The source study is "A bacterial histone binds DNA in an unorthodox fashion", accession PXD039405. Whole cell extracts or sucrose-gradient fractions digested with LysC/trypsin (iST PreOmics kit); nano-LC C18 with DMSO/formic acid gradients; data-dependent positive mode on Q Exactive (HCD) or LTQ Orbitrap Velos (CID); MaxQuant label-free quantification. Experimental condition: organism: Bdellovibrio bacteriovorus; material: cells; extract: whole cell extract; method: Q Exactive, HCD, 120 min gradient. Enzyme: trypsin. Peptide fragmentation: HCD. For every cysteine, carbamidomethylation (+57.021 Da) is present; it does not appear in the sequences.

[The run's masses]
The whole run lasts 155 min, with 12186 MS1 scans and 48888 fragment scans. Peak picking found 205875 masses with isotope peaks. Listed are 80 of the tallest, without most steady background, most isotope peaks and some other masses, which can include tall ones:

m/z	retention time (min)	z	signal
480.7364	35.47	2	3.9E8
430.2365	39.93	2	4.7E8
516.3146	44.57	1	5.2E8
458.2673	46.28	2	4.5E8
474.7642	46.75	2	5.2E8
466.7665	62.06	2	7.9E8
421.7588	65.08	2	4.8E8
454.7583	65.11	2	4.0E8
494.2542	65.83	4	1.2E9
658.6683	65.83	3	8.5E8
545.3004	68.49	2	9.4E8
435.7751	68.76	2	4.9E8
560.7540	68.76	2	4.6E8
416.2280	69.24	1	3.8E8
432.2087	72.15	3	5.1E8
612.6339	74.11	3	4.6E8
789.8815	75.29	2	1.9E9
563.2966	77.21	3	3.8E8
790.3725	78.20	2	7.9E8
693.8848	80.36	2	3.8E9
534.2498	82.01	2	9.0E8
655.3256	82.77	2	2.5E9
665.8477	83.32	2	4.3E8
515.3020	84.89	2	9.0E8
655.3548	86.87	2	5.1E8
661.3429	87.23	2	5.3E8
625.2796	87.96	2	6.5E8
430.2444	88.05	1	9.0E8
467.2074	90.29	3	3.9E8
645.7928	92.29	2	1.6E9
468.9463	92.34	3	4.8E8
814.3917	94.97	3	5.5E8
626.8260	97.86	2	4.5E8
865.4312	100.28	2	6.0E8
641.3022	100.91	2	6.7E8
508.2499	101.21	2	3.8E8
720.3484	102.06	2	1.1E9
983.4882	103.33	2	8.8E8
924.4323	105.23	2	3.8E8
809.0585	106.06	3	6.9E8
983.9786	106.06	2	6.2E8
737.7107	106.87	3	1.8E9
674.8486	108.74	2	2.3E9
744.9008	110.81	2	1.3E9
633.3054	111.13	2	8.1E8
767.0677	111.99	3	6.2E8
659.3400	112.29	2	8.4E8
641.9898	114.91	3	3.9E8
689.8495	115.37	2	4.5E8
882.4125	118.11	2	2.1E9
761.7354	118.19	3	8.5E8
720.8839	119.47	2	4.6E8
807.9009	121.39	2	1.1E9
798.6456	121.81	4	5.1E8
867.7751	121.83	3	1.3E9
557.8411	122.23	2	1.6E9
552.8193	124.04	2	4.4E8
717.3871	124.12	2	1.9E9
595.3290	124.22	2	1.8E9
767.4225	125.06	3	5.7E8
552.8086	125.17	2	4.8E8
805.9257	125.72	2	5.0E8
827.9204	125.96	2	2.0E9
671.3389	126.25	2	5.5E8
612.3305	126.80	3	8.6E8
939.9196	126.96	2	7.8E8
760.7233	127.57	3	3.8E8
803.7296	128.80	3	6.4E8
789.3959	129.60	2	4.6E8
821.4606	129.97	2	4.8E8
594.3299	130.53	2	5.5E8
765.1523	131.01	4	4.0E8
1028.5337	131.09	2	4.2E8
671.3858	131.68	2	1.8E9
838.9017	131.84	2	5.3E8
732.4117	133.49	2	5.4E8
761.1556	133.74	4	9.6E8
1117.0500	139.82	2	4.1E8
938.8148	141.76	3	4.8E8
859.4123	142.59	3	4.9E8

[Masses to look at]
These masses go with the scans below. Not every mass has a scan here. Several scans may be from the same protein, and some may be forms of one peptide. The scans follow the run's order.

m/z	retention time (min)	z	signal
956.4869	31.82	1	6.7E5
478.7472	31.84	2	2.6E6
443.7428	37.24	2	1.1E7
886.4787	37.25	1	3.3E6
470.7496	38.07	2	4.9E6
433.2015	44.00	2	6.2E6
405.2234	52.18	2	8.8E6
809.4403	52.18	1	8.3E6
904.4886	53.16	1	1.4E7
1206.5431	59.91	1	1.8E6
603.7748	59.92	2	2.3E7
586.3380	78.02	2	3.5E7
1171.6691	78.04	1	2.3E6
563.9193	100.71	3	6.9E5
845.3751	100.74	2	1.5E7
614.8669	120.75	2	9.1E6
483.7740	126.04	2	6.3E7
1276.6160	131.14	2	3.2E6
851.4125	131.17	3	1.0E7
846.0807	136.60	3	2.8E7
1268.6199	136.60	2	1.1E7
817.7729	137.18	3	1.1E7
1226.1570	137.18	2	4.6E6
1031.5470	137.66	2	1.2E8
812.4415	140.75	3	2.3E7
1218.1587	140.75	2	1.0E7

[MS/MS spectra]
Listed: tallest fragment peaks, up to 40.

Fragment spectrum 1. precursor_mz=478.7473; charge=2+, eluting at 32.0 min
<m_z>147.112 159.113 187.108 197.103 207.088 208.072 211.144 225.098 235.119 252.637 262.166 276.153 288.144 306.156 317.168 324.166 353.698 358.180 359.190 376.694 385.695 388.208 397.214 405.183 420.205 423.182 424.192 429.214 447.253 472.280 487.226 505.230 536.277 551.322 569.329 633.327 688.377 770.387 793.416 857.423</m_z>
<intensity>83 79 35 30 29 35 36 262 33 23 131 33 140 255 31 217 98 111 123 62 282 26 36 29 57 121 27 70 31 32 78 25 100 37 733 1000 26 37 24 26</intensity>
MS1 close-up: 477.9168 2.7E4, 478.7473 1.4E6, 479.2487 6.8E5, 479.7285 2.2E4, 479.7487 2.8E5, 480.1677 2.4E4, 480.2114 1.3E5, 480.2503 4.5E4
Possible peptides:
  VSHPLM[Oxidation]EK - 0.99
Peak assignments: 633.327: y5 | 569.329: y5-CH4SO | 385.695: y6²⁺ | 225.098: SH internal | 306.156: b3-H2O | 324.166: b3 | 359.190: y3-CH4SO | 423.182: y3 | 358.180: PLM[Oxidation] internal | 536.277: y4 | 353.698: y6-CH4SO²⁺ | 147.112: y1 | 159.113: a2 | 487.226: PLM[Oxidation]E internal | 429.214: y7²⁺ | 376.694: y6-H2O²⁺ | 420.205: y7-H2O²⁺ | 770.387: y6 | 397.214: y7-CH4SO²⁺ | 211.144: PL internal | 187.108: b2 | 235.119: HP internal | 276.153: y2 | 472.280: y4-CH4SO | 317.168: y5²⁺ | 197.103: SH-CO internal | 207.088: SH-H2O internal | 405.183: y3-H2O | 857.423: y7 | 793.416: y7-CH4SO

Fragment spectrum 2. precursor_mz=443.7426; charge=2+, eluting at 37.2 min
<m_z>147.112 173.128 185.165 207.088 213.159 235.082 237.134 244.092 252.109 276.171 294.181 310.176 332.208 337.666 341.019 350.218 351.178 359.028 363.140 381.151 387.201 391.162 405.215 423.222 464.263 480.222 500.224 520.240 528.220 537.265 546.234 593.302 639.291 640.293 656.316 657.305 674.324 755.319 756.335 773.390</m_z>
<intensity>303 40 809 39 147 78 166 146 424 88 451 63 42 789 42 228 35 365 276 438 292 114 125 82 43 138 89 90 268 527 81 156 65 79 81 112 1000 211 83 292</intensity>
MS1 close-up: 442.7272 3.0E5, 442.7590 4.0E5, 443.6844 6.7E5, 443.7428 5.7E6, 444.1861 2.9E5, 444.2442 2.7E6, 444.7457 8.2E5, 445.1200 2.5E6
Possible peptides:
  IVHNEFK - 0.99
Peak assignments: 674.324: y5 | 185.165: a2 | 337.666: y5²⁺ | 537.265: y4 | 294.181: y2 | 381.151: HNE internal | 252.109: HN internal | 147.112: y1 | 387.201: y6²⁺ | 773.390: y6 | 363.140: HNE-H2O internal | 528.220: HNEF internal | 350.218: b3 | 237.134: VH internal | 593.302: b5 | 213.159: b2 | 244.092: NE internal | 480.222: VHNE internal | 405.215: y3-H2O | 391.162: NEF internal | 520.240: y4-NH3 | 276.171: y2-H2O | 423.222: y3 | 656.316: y5-H2O | 464.263: b4 | 332.208: b3-H2O | 351.178: VHN internal

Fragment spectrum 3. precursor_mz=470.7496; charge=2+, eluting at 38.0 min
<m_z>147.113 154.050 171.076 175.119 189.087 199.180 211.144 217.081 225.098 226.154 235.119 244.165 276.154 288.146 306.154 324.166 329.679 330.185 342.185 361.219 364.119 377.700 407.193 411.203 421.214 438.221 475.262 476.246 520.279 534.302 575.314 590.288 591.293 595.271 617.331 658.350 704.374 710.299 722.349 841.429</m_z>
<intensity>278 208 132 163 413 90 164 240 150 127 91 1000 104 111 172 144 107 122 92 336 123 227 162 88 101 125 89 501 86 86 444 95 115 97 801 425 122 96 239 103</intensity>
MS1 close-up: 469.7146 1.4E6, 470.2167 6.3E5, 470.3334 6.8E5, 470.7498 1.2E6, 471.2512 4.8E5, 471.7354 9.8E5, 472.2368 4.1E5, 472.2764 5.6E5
Compared with scan 1, this peptide measures about 16.00 Da lighter. Recurring here: scan 1's b3, y1 and y2. Shifted by that mass, divided by the ion's charge: that scan's y3 to 407.193, y4 to 520.279, y5 to 617.331, y6²⁺ to 377.700, y7 to 841.429.
Possible peptides:
  VSHPLMEK - 0.99
Peak assignments: 617.331: y5 | 147.113: y1 | 377.700: y6²⁺ | 306.154: b3-H2O | 407.193: y3 | 324.166: b3 | 276.154: y2 | 841.429: y7 | 421.214: b4 | 342.185: PLM internal | 534.302: b5 | 520.279: y4
Another precursor seems to contribute: SEM[Oxidation]VDSVR/2 at m/z 469.71, with 175.119: y1 | 217.081: b2 | 361.219: y3 | 364.119: b3 | 476.246: y4 | 575.314: y5 | 722.349: y6

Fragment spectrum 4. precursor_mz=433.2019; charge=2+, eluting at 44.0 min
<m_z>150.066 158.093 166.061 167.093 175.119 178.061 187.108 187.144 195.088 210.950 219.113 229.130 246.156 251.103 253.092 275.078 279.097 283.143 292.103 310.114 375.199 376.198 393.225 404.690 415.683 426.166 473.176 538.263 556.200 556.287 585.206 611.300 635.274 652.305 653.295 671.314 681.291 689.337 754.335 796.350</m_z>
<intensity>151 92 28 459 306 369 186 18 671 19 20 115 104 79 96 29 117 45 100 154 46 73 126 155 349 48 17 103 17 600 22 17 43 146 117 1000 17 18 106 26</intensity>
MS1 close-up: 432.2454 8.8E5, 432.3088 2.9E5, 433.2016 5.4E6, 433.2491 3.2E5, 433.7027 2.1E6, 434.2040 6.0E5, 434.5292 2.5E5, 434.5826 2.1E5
Possible peptides:
  GHDYFAR - 0.99
Peak assignments: 671.314: y5 | 195.088: b2 | 556.287: y4 | 167.093: a2 | 175.119: y1 | 404.690: y6²⁺ | 310.114: b3 | 393.225: y3 | 279.097: DY internal | 229.130: y2-NH3 | 246.156: y2 | 292.103: b3-H2O | 253.092: HD internal | 158.093: y1-NH3 | 251.103: DY-CO internal | 376.198: y3-NH3 | 426.166: DYF internal | 219.113: FA internal | 473.176: b4

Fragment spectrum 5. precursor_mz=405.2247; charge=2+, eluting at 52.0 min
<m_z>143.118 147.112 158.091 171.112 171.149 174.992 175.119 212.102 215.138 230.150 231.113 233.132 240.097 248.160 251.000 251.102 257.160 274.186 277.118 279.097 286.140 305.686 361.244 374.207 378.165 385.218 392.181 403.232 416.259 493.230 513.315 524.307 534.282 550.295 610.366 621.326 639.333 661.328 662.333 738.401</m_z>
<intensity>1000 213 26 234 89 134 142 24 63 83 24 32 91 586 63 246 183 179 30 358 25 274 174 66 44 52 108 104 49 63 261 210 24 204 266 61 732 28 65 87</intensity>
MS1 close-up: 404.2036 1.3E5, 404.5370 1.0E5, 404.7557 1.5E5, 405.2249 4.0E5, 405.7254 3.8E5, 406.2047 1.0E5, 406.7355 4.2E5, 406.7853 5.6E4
Possible peptides:
  AVDYITK - 0.99
Peak assignments: 143.118: a2 | 639.333: y5 | 248.160: y2 | 279.097: DY internal | 251.102: DY-CO internal | 171.112: b2 | 147.112: y1 | 524.307: y4 | 361.244: y3 | 392.181: DYI internal | 738.401: y6 | 230.150: y2-H2O | 215.138: IT internal | 493.230: DYIT internal | 621.326: y5-H2O | 378.165: VDY internal | 286.140: b3

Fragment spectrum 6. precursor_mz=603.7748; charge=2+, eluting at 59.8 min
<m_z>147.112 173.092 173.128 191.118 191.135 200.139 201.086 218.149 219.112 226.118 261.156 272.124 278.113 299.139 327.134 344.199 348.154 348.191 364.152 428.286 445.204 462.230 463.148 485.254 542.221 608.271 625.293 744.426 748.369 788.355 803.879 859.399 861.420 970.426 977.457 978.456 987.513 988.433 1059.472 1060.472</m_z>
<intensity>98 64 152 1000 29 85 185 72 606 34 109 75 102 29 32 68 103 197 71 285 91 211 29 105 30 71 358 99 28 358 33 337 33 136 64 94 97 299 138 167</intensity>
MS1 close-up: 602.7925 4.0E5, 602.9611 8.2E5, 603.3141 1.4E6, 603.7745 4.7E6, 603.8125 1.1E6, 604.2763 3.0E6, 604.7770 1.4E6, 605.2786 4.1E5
Possible peptides:
  FAEAYYNSNK - 0.99
Peak assignments: 191.118: a2 | 219.112: b2 | 625.293: y5 | 788.355: y6 | 859.399: y7 | 988.433: y8 | 462.230: y4 | 348.191: y3 | 201.086: AE internal | 1060.472: y9 iso1 | 1059.472: y9 | 970.426: y8-H2O | 261.156: y2 | 348.154: b3 | 278.113: YN internal | 147.112: y1 | 445.204: y4-NH3 | 272.124: AEA internal | 364.152: EAY internal | 608.271: y5-NH3 | 173.092: AE-CO internal | 327.134: YY internal | 299.139: YY-CO internal

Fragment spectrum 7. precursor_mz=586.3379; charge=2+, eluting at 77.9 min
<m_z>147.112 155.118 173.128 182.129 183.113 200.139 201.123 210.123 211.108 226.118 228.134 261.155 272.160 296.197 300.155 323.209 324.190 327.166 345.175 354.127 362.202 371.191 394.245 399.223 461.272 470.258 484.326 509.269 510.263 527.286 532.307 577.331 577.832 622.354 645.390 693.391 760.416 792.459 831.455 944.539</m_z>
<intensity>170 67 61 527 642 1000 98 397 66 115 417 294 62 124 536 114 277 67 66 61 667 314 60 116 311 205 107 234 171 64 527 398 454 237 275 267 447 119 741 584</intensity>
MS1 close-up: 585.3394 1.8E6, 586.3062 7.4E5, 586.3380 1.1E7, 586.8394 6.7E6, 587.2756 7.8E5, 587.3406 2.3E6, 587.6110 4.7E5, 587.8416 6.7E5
Possible peptides:
  QVIADIAVTNK - 0.99
Peak assignments: 200.139: a2 | 831.455: y8 | 362.202: y3 | 183.113: VT-H2O internal | 944.539: y9 | 300.155: IAD internal | 532.307: y5 | 577.832: parent-H2O²⁺ iso1 | 760.416: y7 | 228.134: b2 | 577.331: parent-H2O²⁺ | 210.123: b2-H2O | 371.191: ADIA internal | 461.272: y4 | 261.155: y2 | 324.190: b3-NH3 | 645.390: y6 | 693.391: b7-H2O | 622.354: b6-H2O | 509.269: b5-H2O | 147.112: y1 | 792.459: b8-H2O | 399.223: VIAD internal | 323.209: b3-H2O | 201.123: VT internal | 211.108: b2-NH3 | 345.175: y3-NH3 | 527.286: b5 | 272.160: AVT internal | 173.128: VT-CO internal | 394.245: b4-H2O

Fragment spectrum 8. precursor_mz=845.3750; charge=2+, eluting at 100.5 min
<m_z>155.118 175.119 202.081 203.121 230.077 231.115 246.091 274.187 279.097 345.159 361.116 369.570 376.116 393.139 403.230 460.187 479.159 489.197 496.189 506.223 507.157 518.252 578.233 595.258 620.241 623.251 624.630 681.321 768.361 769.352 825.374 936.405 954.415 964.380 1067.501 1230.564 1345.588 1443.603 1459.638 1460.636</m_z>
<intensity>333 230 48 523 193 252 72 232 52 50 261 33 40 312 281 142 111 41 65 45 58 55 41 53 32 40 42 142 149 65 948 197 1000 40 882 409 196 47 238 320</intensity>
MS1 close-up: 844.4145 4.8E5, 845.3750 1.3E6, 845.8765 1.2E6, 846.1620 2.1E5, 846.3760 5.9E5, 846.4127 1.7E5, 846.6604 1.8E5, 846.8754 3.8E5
Possible peptides:
  VMNDYLEGSYDEVR - 0.99
Peak assignments: 954.415: y8 | 825.374: y7 | 1067.501: y9 | 203.121: a2 | 1230.564: y10 | 1460.636: y12 iso1 | 393.139: NDY internal | 403.230: y3 | 361.116: MND internal | 231.115: b2 | 1459.638: y12 | 274.187: y2 | 175.119: y1 | 936.405: y8-H2O | 1345.588: y11 | 230.077: ND internal | 681.321: y5 | 460.187: b4 | 246.091: MN internal | 518.252: y4 | 595.258: a5 | 279.097: DY internal | 345.159: b3 | 202.081: ND-CO internal | 506.223: NDYL internal | 623.251: b5

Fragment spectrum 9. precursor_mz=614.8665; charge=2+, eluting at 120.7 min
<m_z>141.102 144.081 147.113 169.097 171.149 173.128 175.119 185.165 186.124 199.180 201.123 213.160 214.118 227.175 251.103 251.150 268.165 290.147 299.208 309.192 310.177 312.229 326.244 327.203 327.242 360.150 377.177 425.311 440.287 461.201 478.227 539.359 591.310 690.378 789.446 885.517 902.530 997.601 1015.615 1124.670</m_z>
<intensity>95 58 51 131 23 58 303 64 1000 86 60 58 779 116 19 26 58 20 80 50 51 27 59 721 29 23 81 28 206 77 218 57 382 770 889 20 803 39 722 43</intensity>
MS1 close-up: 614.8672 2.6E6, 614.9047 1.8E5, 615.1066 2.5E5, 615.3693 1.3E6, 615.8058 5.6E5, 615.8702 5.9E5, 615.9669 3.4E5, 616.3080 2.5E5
Possible peptides:
  NVLLVVITSDR - 0.99
Peak assignments: 186.124: a2 | 789.446: y7 | 902.530: y8 | 214.118: b2 | 690.378: y6 | 1015.615: y9 | 327.203: b3 | 591.310: y5 | 175.119: y1 | 478.227: y4 | 440.287: b4 | 227.175: LL internal | 199.180: LL-CO internal | 377.177: y3 | 299.208: a3 | 461.201: y4-NH3 | 185.165: VL-CO internal | 326.244: VLL internal | 213.160: VL internal | 539.359: b5 | 310.177: b3-NH3 | 309.192: b3-H2O | 997.601: y9-H2O | 425.311: VLLV internal | 312.229: LVV internal | 360.150: y3-NH3 | 290.147: y2

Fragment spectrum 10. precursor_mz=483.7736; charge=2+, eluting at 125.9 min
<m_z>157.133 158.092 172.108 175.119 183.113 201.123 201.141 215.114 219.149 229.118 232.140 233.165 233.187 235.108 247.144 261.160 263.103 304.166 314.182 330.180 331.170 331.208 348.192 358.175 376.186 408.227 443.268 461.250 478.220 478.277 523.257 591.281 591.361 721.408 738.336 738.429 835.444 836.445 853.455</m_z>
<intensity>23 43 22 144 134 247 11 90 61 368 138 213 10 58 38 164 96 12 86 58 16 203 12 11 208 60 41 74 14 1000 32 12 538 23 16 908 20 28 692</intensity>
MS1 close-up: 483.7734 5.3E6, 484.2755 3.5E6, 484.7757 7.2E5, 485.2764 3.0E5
Possible peptides:
  IDFLFVGR - 0.70
  IDFIFVGR - 0.25
Peak assignments, assuming the first: 478.277: y4 | 738.429: y6 | 853.455: y7 | 591.361: y5 | 229.118: b2 | 201.123: a2 | 233.165: FL-CO internal | 376.186: b3 | 331.208: y3 | 261.160: FL internal | 175.119: y1 | 232.140: y2 | 263.103: DF internal | 215.114: y2-NH3 | 314.182: y3-NH3 | 461.250: y4-NH3 | 219.149: FV-CO internal | 408.227: FLF internal | 235.108: DF-CO internal | 158.092: y1-NH3 | 247.144: FV internal | 523.257: DFLF internal | 721.408: y6-NH3 | 835.444: y7-H2O | 348.192: a3 | 304.166: FVG internal | 358.175: b3-H2O

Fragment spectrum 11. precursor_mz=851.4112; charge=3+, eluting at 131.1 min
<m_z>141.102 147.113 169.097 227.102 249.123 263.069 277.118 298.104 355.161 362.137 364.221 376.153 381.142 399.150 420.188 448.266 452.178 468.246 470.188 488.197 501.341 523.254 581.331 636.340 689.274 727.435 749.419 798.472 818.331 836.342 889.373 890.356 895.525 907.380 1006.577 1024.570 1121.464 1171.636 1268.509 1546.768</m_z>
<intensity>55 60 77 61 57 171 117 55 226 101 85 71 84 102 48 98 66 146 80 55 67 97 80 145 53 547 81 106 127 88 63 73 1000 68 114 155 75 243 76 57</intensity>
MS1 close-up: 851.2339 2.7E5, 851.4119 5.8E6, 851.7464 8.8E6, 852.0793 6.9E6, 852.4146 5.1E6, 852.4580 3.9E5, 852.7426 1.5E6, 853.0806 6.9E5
Possible peptides:
  EADTASNFAVDM[Oxidation]IFEPAPEQIIK - 0.99
Peak assignments: 895.525: y8 | 727.435: y6 | 1171.636: y10 | 355.161: PEQ internal | 263.069: DM[Oxidation] internal | 1024.570: y9 | 468.246: PEQI internal | 636.340: PAPEQI internal | 818.331: b8-H2O | 277.118: FE internal | 798.472: y7 | 399.150: b4-H2O | 362.137: VDM[Oxidation] internal | 448.266: y8²⁺ | 523.254: PAPEQ internal | 836.342: b8 | 364.221: y6²⁺ | 581.331: PEQII internal | 470.188: b5-H2O | 169.097: PA internal | 1268.509: b12 | 890.356: b9-NH3 | 376.153: DM[Oxidation]I internal | 907.380: b9 | 501.341: y4 | 889.373: b9-H2O | 227.102: EP internal | 147.113: y1 | 249.123: FE-CO internal | 141.102: PA-CO internal | 488.197: b5 | 298.104: b3-H2O | 689.274: b7 | 420.188: ASNF internal

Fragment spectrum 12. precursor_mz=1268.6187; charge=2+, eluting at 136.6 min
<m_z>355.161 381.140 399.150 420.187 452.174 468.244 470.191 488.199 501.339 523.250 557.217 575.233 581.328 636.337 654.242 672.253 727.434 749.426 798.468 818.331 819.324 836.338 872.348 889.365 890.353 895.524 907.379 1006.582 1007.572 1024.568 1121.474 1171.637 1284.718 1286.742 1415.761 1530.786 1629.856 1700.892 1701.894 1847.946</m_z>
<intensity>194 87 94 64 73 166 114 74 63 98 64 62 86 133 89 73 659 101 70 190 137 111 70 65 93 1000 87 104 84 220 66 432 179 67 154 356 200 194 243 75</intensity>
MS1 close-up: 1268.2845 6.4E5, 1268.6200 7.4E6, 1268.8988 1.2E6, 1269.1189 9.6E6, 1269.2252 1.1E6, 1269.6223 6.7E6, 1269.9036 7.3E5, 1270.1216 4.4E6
Relative to scan 11, this peptide measures about 15.99 Da lighter. The peaks in common include scan 11's b8, b9, y4, y6, y7, y8, y9 and y10.
Possible peptides:
  EADTASNFAVDMIFEPAPEQIIK - 0.99
Peak assignments: 895.524: y8 | 727.434: y6 | 1171.637: y10 | 1530.786: y13 | 1701.894: y15 iso1 | 1024.568: y9 | 1629.856: y14 | 1700.892: y15 | 355.161: PEQ internal | 818.331: b8-H2O | 1284.718: y11 | 468.244: PEQI internal | 1415.761: y12 | 636.337: PAPEQI internal | 470.191: b5-H2O | 836.338: b8 | 523.250: PAPEQ internal | 399.150: b4-H2O | 890.353: b9-NH3 | 907.379: b9 | 581.328: PEQII internal | 1847.946: y16 | 488.199: b5 | 672.253: b7-NH3 | 798.468: y7 | 1121.474: b11 | 889.365: b9-H2O | 557.217: b6-H2O | 420.187: ASNF internal | 501.339: y4 | 575.233: b6

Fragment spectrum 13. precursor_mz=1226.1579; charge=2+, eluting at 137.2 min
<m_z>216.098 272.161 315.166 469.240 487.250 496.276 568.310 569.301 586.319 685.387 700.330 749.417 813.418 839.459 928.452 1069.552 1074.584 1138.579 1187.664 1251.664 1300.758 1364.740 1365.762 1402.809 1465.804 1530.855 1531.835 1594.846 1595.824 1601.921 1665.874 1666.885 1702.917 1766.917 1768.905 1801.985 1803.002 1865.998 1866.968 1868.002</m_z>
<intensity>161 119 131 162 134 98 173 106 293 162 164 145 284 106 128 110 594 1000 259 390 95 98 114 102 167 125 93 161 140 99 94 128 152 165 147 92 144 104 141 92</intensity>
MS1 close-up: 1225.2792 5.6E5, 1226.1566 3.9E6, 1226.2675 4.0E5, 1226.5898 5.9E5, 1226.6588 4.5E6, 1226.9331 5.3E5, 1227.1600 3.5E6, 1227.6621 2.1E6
Possible peptides:
  SAISQVVTAETLLPIDLGM[Oxidation]TTFK - 0.99
Peak assignments: 1138.579: y10 | 1074.584: y10-CH4SO | 1251.664: y11 | 586.319: b6 | 813.418: y7 | 1187.664: y11-CH4SO | 568.310: b6-H2O | 1465.804: y13 | 1766.917: y16 | 700.330: y6 | 685.387: b7 | 469.240: b5-H2O | 216.098: SQ internal | 1594.846: y14 | 1702.917: y16-CH4SO | 749.417: y7-CH4SO | 1803.002: y17-CH4SO iso1 | 487.250: b5 | 315.166: SQV internal | 928.452: y8 | 1666.885: y15 iso1 | 272.161: b3 | 1069.552: b11-H2O | 569.301: b6-NH3 | 839.459: b9-H2O | 1865.998: y17 | 496.276: y4 | 1364.740: y12 | 1300.758: y12-CH4SO | 1665.874: y15 | 1801.985: y17-CH4SO

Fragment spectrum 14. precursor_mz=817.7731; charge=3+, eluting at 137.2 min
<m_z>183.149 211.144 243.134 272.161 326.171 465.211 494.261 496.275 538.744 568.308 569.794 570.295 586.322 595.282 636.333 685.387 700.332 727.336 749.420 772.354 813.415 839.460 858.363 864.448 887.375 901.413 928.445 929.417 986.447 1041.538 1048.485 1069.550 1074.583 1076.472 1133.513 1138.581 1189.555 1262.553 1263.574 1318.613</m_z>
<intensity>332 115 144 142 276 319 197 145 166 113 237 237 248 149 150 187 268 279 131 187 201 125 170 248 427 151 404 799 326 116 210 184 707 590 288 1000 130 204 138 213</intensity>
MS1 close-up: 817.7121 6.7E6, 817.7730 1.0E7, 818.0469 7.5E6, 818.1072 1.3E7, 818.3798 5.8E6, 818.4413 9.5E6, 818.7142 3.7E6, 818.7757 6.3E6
The same neutral mass as scan 13, in a different charge state and at about the same time. Shared peaks include scan 13's b3, b6, b7, y4, y6, y7, y8 and y10.
Possible peptides:
  SAISQVVTAETLLPIDLGM[Oxidation]TTFK - 0.90
Peak assignments: 1138.581: y10 | 1074.583: y10-CH4SO | 928.445: y8 | 326.171: PID internal | 700.332: y6 | 864.448: y8-CH4SO | 586.322: b6 | 570.295: y10²⁺ iso1 | 569.794: y10²⁺ | 813.415: y7 | 685.387: b7 | 1069.550: b11-H2O | 636.333: y6-CH4SO | 496.275: y4 | 272.161: b3 | 749.420: y7-CH4SO | 839.460: b9-H2O | 1041.538: y9 | 568.308: b6-H2O
Another precursor seems to contribute: RPGDTAEMAFLEFVDYDFEAK/3 at m/z 817.71, with 494.261: y4 | 727.336: b7 | 772.354: y6 | 887.375: y7 | 929.417: b9 | 986.447: y8 | 1133.513: y9 | 1262.553: y10 | 1318.613: b12

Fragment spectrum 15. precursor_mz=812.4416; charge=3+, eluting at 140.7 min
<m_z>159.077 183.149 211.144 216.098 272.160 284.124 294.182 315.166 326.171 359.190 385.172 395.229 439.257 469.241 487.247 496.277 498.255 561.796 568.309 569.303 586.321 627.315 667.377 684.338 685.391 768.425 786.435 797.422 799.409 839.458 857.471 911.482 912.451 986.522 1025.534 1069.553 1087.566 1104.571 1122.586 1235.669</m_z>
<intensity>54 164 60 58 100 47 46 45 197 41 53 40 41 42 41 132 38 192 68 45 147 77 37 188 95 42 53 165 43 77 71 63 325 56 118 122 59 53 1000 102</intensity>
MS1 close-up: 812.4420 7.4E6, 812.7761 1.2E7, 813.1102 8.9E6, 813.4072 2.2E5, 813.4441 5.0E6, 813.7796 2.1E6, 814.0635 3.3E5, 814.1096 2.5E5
Compared with scan 14, the neutral mass is about 15.99 Da lighter. Shared peaks include scan 14's b3, b6, b7 and y4. Shifted by that mass: scan 14's y6 to 684.338, y7 to 797.422, y8 to 912.451, y9 to 1025.534, y10 to 1122.586.
Possible peptides:
  SAISQVVTAETLLPIDLGMTTFK - 0.99
Peak assignments: 1122.586: y10 | 912.451: y8 | 326.171: PID internal | 561.796: y10²⁺ | 684.338: y6 | 797.422: y7 | 183.149: LP-CO internal | 586.321: b6 | 496.277: y4 | 1069.553: b11-H2O | 1025.534: y9 | 1235.669: y11 | 272.160: b3 | 685.391: b7 | 839.458: b9-H2O | 627.315: y5 | 857.471: b9 | 568.309: b6-H2O | 211.144: LP internal | 1087.566: b11 | 216.098: SQ internal | 986.522: b10 | 159.077: b2 | 786.435: b8 | 1104.571: y10-H2O | 294.182: y2 | 315.166: SQV internal | 469.241: b5-H2O | 768.425: b8-H2O | 487.247: b5 | 359.190: b4 | 439.257: LPID internal | 395.229: y3 | 667.377: b7-H2O

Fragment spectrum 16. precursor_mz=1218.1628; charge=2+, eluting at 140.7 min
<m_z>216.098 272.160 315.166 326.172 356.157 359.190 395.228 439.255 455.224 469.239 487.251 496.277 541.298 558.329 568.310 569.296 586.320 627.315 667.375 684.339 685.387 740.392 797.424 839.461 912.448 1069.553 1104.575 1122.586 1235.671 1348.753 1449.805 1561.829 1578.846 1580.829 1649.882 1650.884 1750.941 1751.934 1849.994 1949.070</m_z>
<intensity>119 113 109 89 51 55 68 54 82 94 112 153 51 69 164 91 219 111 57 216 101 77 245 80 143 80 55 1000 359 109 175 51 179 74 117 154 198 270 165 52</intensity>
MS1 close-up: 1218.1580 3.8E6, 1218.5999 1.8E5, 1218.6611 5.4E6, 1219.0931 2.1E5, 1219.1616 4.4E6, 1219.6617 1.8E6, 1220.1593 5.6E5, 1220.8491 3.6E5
The same neutral mass as scan 15, in a different charge state and at about the same time. Shared peaks include that scan's y3, y4, y5, y6, y7, y8, y10 and y11.
Possible peptides:
  SAISQVVTAETLLPIDLGMTTFK - 0.99
Peak assignments: 1122.586: y10 | 1235.671: y11 | 1751.934: y16 iso1 | 797.424: y7 | 586.320: b6 | 684.339: y6 | 1750.941: y16 | 1578.846: y14 | 1449.805: y13 | 1849.994: y17 | 568.310: b6-H2O | 1650.884: y15 iso1 | 496.277: y4 | 912.448: y8 | 216.098: SQ internal | 1649.882: y15 | 272.160: b3 | 487.251: b5 | 627.315: y5 | 315.166: SQV internal | 1348.753: y12 | 685.387: b7 | 469.239: b5-H2O | 569.296: b6-NH3 | 326.172: PID internal | 1069.553: b11-H2O | 839.461: b9-H2O | 395.228: y3 | 667.375: b7-H2O | 1104.575: y10-H2O | 359.190: b4 | 439.255: LPID internal | 1949.070: y18 | 1561.829: y14-NH3

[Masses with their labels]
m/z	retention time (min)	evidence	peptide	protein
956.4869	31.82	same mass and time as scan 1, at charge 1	VSHPLM[Oxidation]EK	atpG
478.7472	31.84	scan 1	VSHPLM[Oxidation]EK	atpG
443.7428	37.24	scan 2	IVHNEFK	atpG
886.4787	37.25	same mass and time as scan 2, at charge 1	IVHNEFK	atpG
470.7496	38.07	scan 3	VSHPLMEK	atpG
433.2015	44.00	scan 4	GHDYFAR	atpG
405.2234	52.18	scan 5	AVDYITK	atpG
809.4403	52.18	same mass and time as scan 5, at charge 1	AVDYITK	atpG
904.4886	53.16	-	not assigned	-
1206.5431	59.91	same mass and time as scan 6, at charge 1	FAEAYYNSNK	atpG
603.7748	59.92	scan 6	FAEAYYNSNK	atpG
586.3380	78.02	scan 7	QVIADIAVTNK	atpG
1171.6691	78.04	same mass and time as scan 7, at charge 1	QVIADIAVTNK	atpG
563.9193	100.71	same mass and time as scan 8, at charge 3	VMNDYLEGSYDEVR	atpG
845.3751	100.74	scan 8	VMNDYLEGSYDEVR	atpG
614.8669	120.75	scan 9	NVLLVVITSDR	atpG
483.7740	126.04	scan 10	IDFLFVGR (I or L uncertain)	atpG
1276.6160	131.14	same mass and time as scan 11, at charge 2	EADTASNFAVDM[Oxidation]IFEPAPEQIIK	atpG
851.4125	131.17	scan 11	EADTASNFAVDM[Oxidation]IFEPAPEQIIK	atpG
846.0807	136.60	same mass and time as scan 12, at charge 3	EADTASNFAVDMIFEPAPEQIIK	atpG
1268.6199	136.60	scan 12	EADTASNFAVDMIFEPAPEQIIK	atpG
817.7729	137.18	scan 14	SAISQVVTAETLLPIDLGM[Oxidation]TTFK	atpG
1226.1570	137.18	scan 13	SAISQVVTAETLLPIDLGM[Oxidation]TTFK	atpG
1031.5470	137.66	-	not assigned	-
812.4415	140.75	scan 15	SAISQVVTAETLLPIDLGMTTFK	atpG
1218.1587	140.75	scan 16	SAISQVVTAETLLPIDLGMTTFK	atpG

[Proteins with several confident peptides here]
- Scans 1, 2, 3, 4, 5, 6, 7, 8, 9, 10, 11, 12, 13, 14, 15 and 16: 11 peptides of ATP synthase gamma chain (atpG, Q6MGM6). These scans cover residues 51-69, 75-85, 98-107, 113-120, 122-128, 133-139, 156-199 and 201-223 of its 295 residues.